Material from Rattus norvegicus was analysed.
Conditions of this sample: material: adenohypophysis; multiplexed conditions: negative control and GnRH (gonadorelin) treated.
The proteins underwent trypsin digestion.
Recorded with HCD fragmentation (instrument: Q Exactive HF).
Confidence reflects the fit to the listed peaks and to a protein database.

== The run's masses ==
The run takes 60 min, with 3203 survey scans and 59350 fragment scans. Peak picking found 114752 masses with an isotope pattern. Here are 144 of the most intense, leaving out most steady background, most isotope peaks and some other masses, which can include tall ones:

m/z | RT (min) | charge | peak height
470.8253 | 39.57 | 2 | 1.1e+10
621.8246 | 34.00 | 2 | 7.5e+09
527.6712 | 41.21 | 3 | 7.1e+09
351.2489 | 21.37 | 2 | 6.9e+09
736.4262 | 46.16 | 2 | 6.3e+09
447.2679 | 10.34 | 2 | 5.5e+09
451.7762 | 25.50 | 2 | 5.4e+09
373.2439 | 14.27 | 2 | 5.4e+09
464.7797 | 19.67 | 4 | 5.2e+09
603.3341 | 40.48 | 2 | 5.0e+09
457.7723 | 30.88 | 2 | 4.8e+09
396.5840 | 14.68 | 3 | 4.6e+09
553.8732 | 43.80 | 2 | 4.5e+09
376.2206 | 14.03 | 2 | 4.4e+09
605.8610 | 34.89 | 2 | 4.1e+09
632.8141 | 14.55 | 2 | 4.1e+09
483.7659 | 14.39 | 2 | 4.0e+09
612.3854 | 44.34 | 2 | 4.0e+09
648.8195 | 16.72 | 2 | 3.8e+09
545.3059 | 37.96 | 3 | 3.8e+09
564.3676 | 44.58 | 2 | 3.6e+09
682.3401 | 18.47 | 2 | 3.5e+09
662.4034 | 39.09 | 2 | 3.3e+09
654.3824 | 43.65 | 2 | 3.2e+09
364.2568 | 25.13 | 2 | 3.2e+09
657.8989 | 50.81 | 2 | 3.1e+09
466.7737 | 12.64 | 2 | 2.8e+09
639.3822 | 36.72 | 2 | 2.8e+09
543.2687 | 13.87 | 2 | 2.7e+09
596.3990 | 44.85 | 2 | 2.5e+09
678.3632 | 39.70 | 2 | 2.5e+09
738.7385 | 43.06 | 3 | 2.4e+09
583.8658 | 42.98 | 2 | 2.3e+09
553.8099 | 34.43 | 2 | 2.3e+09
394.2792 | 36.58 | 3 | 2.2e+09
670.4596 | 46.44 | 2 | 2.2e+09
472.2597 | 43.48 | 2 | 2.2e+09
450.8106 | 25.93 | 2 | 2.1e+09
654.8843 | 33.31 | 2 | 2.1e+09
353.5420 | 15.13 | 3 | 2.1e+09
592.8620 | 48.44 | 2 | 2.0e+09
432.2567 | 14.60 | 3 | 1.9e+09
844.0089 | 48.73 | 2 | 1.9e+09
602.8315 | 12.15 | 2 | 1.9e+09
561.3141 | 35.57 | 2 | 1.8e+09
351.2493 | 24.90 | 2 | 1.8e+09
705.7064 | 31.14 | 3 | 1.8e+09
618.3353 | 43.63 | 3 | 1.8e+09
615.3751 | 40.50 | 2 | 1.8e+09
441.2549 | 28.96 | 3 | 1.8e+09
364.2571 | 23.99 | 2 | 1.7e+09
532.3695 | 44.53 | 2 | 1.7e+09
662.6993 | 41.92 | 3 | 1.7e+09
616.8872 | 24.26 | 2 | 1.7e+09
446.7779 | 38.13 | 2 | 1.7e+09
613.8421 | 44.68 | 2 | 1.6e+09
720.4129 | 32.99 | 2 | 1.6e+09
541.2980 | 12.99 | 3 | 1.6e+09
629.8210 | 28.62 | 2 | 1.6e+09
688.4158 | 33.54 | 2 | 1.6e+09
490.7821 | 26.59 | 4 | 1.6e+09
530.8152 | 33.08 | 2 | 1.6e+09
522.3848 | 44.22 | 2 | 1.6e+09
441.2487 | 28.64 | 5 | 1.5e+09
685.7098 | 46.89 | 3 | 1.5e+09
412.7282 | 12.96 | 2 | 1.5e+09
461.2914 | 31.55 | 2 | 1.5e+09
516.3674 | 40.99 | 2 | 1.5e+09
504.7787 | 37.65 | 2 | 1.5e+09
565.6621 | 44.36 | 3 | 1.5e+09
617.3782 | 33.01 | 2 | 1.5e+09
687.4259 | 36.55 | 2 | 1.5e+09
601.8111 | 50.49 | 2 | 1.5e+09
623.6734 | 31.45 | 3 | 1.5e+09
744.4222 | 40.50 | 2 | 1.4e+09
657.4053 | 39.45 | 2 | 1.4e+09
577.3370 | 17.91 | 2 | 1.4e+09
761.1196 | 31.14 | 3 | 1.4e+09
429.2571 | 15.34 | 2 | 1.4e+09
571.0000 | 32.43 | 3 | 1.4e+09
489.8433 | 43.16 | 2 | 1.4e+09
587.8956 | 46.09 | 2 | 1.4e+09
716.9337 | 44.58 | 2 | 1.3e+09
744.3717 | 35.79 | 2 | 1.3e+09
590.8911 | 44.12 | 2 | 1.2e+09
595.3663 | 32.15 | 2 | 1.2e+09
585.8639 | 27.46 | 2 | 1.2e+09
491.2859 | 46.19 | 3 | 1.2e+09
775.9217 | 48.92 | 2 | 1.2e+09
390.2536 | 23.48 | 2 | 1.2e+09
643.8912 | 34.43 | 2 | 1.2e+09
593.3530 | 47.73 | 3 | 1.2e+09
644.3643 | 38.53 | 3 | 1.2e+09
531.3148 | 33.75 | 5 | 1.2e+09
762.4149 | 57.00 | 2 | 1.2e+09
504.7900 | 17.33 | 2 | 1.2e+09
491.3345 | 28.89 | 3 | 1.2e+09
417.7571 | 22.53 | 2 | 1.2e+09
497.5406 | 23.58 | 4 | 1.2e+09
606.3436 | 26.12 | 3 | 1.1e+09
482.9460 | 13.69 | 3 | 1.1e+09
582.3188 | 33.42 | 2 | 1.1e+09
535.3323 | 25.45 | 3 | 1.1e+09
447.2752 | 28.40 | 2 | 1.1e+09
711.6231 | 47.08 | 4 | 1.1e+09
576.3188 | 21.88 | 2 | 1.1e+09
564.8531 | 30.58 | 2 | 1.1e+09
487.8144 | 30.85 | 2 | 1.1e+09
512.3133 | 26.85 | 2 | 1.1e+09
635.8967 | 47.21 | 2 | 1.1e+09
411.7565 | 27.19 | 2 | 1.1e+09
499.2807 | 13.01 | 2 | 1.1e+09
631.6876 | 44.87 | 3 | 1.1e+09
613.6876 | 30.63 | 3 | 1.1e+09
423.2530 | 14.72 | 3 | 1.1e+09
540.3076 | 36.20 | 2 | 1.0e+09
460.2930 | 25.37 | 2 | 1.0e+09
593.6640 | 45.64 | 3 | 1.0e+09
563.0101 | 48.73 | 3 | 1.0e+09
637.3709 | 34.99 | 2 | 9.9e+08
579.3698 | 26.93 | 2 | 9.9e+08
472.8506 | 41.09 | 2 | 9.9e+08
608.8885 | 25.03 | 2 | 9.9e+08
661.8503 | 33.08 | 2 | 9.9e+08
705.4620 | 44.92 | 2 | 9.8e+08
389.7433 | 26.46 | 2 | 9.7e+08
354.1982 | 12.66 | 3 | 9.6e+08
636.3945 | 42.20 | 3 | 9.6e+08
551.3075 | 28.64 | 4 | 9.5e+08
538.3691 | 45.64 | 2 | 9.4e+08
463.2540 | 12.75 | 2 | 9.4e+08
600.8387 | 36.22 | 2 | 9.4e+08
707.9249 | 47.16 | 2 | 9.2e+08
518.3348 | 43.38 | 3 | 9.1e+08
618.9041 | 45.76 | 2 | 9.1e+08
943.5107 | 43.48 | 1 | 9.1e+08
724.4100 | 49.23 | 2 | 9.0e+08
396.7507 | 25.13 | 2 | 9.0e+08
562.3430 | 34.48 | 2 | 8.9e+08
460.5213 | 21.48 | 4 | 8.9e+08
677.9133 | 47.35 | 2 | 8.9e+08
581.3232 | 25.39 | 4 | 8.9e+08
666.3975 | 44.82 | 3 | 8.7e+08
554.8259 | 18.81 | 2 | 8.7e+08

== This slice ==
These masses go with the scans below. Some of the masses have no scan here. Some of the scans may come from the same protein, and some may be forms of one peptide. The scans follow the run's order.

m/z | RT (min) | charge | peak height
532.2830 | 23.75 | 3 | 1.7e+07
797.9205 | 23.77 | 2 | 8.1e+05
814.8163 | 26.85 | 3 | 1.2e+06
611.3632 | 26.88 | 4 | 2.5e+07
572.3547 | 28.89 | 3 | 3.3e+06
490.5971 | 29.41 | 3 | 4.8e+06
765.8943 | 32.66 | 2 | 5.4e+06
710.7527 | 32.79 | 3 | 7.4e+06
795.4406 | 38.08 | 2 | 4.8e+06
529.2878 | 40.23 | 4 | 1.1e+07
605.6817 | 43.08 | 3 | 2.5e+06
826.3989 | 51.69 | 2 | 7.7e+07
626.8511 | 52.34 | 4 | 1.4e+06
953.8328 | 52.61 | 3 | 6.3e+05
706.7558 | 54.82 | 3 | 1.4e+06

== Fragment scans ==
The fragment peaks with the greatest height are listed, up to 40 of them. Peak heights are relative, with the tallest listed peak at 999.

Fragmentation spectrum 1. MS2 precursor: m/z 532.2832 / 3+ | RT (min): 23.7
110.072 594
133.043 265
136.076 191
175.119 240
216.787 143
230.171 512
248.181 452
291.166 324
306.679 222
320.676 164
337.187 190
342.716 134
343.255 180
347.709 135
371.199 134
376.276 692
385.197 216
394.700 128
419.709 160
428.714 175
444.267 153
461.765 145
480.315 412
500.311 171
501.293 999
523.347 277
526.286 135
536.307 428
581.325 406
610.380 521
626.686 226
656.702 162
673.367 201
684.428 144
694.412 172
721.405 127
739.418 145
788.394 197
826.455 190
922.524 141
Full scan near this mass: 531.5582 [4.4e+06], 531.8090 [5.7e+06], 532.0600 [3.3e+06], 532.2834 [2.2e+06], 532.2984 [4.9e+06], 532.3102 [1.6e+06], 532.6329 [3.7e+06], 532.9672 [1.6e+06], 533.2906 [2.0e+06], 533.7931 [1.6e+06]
Top hit: (tmt)-LHC(cam)ESESFK(tmt) (prob. 99%)
Fragment ions: immonium H = 110.07; immonium C(cam) = 133.04; whole tag = 230.17; b3^2+ = 320.68; b1 = 343.26; y1 = 376.28; b4^2+ = 385.20; b5-18^2+ = 419.71; b5^2+ = 428.71; b2 = 480.32; y2 = 523.35; precursor-18^3+ = 526.29; y3 = 610.38; y4-18 = 721.41; y4 = 739.42; y5 = 826.46

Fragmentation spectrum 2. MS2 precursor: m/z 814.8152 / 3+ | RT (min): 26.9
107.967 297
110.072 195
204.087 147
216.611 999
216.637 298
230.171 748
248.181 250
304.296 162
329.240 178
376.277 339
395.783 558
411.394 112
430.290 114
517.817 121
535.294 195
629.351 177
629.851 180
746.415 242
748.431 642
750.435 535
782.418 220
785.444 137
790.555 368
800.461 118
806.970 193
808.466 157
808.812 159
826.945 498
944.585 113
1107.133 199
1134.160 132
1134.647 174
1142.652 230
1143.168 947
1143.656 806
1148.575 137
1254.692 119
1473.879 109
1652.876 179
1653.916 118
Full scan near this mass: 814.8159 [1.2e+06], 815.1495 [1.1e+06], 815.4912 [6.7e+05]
Top hit: (tmt)-TVTEYK(tmt)VEEDGK(tmt)K(tmt) (prob. 90%)
Fragment ions: whole tag = 230.17; y1 = 376.28; y3^2+ = 395.78; b2 = 430.29; y5^2+ = 517.82; y3 = 790.56; precursor-18^3+ = 808.81; b10^2+ = 826.95; b10 = 1652.88

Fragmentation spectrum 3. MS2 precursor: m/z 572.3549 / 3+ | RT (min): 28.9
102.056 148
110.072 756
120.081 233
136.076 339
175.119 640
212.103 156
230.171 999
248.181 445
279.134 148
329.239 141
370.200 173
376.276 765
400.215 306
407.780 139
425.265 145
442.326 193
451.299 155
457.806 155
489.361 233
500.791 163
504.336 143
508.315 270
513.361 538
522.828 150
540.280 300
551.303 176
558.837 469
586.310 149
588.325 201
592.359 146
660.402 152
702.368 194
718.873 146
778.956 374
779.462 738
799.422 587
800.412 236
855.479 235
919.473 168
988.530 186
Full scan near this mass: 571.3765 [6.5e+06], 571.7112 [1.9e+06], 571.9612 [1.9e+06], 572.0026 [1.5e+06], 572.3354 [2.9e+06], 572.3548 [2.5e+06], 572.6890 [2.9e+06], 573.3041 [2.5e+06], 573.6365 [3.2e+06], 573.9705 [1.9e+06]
Top hit: (tmt)-K(tmt)VQSFYQK(tmt) (prob. 80%)
Fragment ions: immonium F = 120.08; immonium Y = 136.08; whole tag = 230.17; y1 = 376.28; b3^2+ = 407.78; b4^2+ = 451.30; y2 = 504.34
Probable co-eluting peptide: (tmt)-VLAM(ox)SGDPNYLHR (3+), giving y1 = 175.12; y3 = 425.27; b2 = 442.33; b3 = 513.36; y4 = 588.33; y5 = 702.37; y6 = 799.42; b7 = 919.47

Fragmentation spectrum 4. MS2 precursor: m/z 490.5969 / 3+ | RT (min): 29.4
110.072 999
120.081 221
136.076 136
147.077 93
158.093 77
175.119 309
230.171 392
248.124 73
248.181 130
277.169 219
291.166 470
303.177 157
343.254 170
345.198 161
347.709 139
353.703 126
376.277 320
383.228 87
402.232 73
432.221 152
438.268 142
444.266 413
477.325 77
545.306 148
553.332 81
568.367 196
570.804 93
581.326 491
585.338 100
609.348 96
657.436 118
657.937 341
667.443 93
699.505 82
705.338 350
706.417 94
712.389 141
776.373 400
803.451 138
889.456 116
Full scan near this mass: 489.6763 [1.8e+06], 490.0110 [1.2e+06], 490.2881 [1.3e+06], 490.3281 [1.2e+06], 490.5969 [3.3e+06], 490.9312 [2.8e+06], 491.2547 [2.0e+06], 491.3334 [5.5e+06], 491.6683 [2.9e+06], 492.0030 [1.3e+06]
Top hit: (tmt)-DVHLAC(cam)LEGAR (prob. 99%)
Fragment ions: immonium H = 110.07; y1-17 = 158.09; y1 = 175.12; whole tag = 230.17; b3^2+ = 291.17; y3 = 303.18; b1 = 345.20; b4^2+ = 347.71; b5^2+ = 383.23; y4 = 432.22; b2 = 444.27; y5 = 545.31; a3 = 553.33; b3 = 581.33; y6 = 705.34; y7 = 776.37; y8 = 889.46

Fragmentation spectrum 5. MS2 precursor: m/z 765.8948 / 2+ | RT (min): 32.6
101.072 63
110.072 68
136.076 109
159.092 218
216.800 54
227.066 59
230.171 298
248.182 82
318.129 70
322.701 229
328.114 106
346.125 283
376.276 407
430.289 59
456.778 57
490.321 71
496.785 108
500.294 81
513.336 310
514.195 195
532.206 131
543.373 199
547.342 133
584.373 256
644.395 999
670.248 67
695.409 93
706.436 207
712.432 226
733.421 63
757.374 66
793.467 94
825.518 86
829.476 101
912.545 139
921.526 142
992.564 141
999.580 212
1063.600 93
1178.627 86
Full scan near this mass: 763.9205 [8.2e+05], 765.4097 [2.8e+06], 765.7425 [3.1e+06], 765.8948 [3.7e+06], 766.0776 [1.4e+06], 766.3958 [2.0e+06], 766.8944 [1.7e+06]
Top hit: (ac)-SDTWSSIQAHK(tmt) (prob. 99%)
Fragment ions: immonium Q = 101.07; immonium H = 110.07; immonium W = 159.09; b2-18 = 227.07; whole tag = 230.17; a3 = 318.13; b3-18 = 328.11; b3 = 346.13; y1 = 376.28; y6^2+ = 456.78; y7^2+ = 500.29; y2 = 513.34; b4-18 = 514.20; b4 = 532.21; y3 = 584.37; y4-17 = 695.41; y4 = 712.43; precursor-17^2+ = 757.37; y5 = 825.52; y6 = 912.55; y7 = 999.58

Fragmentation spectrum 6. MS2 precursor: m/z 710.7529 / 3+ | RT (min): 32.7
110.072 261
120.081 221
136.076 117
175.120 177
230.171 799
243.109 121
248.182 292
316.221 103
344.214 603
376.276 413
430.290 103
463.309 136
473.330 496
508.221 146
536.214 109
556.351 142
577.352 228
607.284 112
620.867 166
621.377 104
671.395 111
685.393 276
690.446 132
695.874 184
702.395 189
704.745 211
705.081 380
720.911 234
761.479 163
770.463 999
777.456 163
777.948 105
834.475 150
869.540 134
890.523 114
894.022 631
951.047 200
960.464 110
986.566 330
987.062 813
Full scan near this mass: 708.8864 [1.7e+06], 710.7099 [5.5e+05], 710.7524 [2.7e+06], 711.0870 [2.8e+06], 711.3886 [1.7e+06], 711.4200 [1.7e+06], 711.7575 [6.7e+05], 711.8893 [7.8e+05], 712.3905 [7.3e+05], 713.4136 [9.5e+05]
Top hit: (tmt)-NPALK(tmt)EEEALNSK(tmt) (prob. 99%)
Fragment ions: whole tag = 230.17; a1 = 316.22; b1 = 344.21; y1 = 376.28; y2 = 463.31; b6^2+ = 556.35; y3 = 577.35; b7^2+ = 620.87; b8^2+ = 685.39; y4 = 690.45; precursor-18^3+ = 704.75; precursor-17^3+ = 705.08; b9^2+ = 720.91; y5 = 761.48; b10^2+ = 777.46; b11^2+ = 834.48; y6 = 890.52; y12^2+ = 894.02

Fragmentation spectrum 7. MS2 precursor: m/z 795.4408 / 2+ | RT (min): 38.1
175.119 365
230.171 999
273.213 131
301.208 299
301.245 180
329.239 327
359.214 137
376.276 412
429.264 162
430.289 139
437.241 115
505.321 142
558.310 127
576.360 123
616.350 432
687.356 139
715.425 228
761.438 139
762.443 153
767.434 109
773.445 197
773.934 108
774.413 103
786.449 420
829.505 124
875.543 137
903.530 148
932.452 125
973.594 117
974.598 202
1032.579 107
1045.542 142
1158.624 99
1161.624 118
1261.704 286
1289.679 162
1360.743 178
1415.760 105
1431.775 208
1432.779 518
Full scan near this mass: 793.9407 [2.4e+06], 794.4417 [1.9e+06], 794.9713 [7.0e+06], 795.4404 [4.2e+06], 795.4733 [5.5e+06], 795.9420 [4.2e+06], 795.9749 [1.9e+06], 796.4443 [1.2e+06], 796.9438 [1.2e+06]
Top hit: (tmt)-AQEESTGLLSGLR (prob. 99%)
Fragment ions: y1 = 175.12; whole tag = 230.17; a1 = 273.21; b1 = 301.21; b2 = 429.26; b3 = 558.31; b4 = 687.36; y9 = 903.53; b7 = 932.45; y10 = 1032.58; b8 = 1045.54; b9 = 1158.62; y11 = 1161.62; y12 = 1289.68; b12 = 1415.76
Probable co-eluting peptide: (tmt)-VTADVINAAEK(tmt) (2+), giving y1 = 376.28; b2 = 430.29; y2 = 505.32; y3 = 576.36; b4 = 616.35; b5 = 715.43; y5 = 761.44; y7 = 973.59

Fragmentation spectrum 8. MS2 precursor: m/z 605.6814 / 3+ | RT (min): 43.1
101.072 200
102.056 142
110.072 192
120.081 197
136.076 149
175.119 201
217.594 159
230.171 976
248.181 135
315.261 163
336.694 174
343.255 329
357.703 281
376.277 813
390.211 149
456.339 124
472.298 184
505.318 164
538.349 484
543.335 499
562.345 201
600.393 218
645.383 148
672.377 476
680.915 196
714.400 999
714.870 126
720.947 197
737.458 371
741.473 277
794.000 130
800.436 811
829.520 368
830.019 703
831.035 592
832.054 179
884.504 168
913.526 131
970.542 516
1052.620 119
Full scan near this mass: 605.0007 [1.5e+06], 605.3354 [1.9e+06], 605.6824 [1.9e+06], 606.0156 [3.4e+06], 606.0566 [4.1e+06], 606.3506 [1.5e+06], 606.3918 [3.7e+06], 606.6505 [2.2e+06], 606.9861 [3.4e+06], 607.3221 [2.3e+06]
Top hit: (tmt)-ELAEQLGLST(-h2o)GEK(tmt) (prob. 85%) / (tmt)-ELAEQLGLS(-h2o)TGEK(tmt) (prob. 5%)
Fragment ions for the first candidate: immonium Q = 101.07; immonium E = 102.06; whole tag = 230.17; y5-18^2+ = 357.70; y1 = 376.28; b2 = 472.30; y2 = 505.32; b3 = 543.34; y3 = 562.35; y4 = 645.38; b4 = 672.38; y5-18 = 714.40; b5 = 800.44; y7-18 = 884.50; b6 = 913.53; b7 = 970.54

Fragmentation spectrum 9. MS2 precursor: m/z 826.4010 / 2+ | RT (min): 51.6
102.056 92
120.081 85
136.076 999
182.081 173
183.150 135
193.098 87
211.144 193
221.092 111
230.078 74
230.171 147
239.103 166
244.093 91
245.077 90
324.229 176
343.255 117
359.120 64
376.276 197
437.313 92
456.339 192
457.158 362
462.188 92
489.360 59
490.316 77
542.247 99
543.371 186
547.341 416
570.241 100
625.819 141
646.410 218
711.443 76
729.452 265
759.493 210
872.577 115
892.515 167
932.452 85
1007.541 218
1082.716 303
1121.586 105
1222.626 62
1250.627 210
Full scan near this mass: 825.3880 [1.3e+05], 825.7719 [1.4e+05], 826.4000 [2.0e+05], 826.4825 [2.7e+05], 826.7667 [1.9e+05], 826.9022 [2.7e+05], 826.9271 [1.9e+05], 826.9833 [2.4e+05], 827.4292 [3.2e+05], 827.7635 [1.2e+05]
Top hit: (tmt)-LISWYDNEYGY (prob. 99%)
Fragment ions: immonium E = 102.06; immonium Y = 136.08; y1 = 182.08; y2-18 = 221.09; int DN = 230.08; whole tag = 230.17; y2 = 239.10; int NE = 244.09; b1 = 343.26; int DNE = 359.12; b2 = 456.34; b3 = 543.37; b4-18 = 711.44; b4 = 729.45; b5 = 892.52; b6 = 1007.54; b7 = 1121.59; a8 = 1222.63; b8 = 1250.63

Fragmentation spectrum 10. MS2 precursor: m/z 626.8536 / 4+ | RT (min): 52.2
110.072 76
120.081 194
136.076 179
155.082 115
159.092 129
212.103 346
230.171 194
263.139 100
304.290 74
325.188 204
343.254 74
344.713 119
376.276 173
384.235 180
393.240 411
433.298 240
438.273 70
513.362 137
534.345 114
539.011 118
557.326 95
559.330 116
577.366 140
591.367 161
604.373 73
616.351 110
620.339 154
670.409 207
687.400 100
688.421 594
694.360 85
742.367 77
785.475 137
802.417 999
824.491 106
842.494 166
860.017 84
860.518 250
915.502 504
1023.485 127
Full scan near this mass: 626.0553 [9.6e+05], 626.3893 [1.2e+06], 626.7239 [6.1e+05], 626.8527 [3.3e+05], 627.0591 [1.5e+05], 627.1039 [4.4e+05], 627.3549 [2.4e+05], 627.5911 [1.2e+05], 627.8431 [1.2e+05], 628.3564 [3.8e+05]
Top hit: (tmt)-SLEGADLPNLLFYGPPGTGK(tmt) (prob. 99%)
Fragment ions: immonium F = 120.08; immonium Y = 136.08; int GP = 155.08; int PN = 212.10; whole tag = 230.17; int LPN = 325.19; y5^2+ = 344.71; y1 = 376.28; y6-18^2+ = 384.24; y6^2+ = 393.24; y2 = 433.30; int LPNL = 438.27; y3 = 534.35; b3 = 559.33; y4 = 591.37; b4 = 616.35; y5-18 = 670.41; y5 = 688.42; y6 = 785.48; b6 = 802.42; y7-18 = 824.49; y7 = 842.49; b7 = 915.50

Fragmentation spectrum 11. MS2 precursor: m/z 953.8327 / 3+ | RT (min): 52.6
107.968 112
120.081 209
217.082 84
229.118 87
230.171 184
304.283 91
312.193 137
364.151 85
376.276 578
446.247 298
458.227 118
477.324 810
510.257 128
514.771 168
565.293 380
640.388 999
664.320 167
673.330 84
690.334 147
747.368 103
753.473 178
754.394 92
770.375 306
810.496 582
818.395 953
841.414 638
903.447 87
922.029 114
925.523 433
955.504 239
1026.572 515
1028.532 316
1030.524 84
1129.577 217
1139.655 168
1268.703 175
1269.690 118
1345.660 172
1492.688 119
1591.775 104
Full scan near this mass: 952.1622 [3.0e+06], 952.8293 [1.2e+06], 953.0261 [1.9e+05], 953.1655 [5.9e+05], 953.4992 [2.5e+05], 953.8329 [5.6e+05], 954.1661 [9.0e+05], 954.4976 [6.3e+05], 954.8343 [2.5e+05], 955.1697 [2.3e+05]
Top hit: (tmt)-SEPM(ox)QPLTSEFVELTDGLYTK(tmt) (prob. 99%)
Fragment ions: immonium F = 120.08; int SE = 217.08; int VE = 229.12; whole tag = 230.17; int PLT = 312.19; int SEF = 364.15; y1 = 376.28; b2 = 446.25; y2 = 477.32; y3 = 640.39; b4 = 690.33; y4 = 753.47; b5-64 = 754.39; y5 = 810.50; b5 = 818.40; y6 = 925.52; y7 = 1026.57; b7 = 1028.53; b8 = 1129.58; y8 = 1139.66; y9 = 1268.70; b10 = 1345.66

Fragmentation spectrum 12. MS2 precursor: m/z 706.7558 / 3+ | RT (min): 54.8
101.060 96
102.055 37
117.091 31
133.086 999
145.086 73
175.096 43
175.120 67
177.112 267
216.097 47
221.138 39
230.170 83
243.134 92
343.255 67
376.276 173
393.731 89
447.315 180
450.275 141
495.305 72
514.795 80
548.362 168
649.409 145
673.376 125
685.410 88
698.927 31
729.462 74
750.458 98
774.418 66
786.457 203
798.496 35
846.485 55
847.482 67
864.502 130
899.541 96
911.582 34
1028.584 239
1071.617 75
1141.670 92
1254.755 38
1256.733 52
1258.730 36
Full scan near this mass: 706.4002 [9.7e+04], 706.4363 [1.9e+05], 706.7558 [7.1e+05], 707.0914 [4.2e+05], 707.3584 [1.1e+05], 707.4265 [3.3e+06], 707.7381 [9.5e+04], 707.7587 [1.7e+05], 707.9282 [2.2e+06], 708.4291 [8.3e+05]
Top hit: (tmt)-VSQEILELLNTTTAK(tmt) (prob. 99%)
Fragment ions: immonium E = 102.06; whole tag = 230.17; y1 = 376.28; y2 = 447.32; y3 = 548.36; y4 = 649.41; b4 = 673.38; y5 = 750.46; b5 = 786.46; y6-18 = 846.49; y6-17 = 847.48; y6 = 864.50; b6 = 899.54; b7 = 1028.58; b8 = 1141.67; b9 = 1254.76

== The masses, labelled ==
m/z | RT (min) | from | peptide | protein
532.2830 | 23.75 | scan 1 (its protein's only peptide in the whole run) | (tmt)-LHC(cam)ESESFK(tmt) | Polr2h (rests on one peptide)
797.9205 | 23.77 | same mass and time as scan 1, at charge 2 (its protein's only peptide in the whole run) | (tmt)-LHC(cam)ESESFK(tmt) | Polr2h (rests on one peptide)
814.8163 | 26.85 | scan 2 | (tmt)-TVTEYK(tmt)VEEDGK(tmt)K(tmt) | Eif3g
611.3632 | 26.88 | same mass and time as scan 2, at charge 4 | (tmt)-TVTEYK(tmt)VEEDGK(tmt)K(tmt) | Eif3g
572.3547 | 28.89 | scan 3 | (tmt)-K(tmt)VQSFYQK(tmt) (uncertain) | Stn1, if the peptide is right
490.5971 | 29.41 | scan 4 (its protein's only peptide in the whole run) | (tmt)-DVHLAC(cam)LEGAR | Clec16a (rests on one peptide)
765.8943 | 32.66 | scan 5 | (ac)-SDTWSSIQAHK(tmt) | Mettl3
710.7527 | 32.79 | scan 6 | (tmt)-NPALK(tmt)EEEALNSK(tmt) | Stn1
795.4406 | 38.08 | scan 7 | (tmt)-AQEESTGLLSGLR | Gtf2h4
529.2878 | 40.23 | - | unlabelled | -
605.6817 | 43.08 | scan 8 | (tmt)-ELAEQLGLST(-h2o)GEK(tmt) (site uncertain) | Eif3g
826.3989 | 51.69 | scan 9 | (tmt)-LISWYDNEYGY | Gapdh
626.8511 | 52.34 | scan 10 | (tmt)-SLEGADLPNLLFYGPPGTGK(tmt) | Rfc4
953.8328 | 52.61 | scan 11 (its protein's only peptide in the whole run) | (tmt)-SEPM(ox)QPLTSEFVELTDGLYTK(tmt) | Nol9 (rests on one peptide)
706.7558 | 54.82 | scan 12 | (tmt)-VSQEILELLNTTTAK(tmt) | Mettl3

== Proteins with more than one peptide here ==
- Scans 2 and 8: 2 peptides of Eukaryotic translation initiation factor 3 subunit G (Eif3g, Q5RK09). These scans cover residues 66-78 and 181-193 of its 320 residues.
- Scans 5 and 12: 2 peptides of mRNA m(6)A methyltransferase (Mettl3, Q4V8G6). These scans cover residues 2-12 and 242-256 of its 580 residues.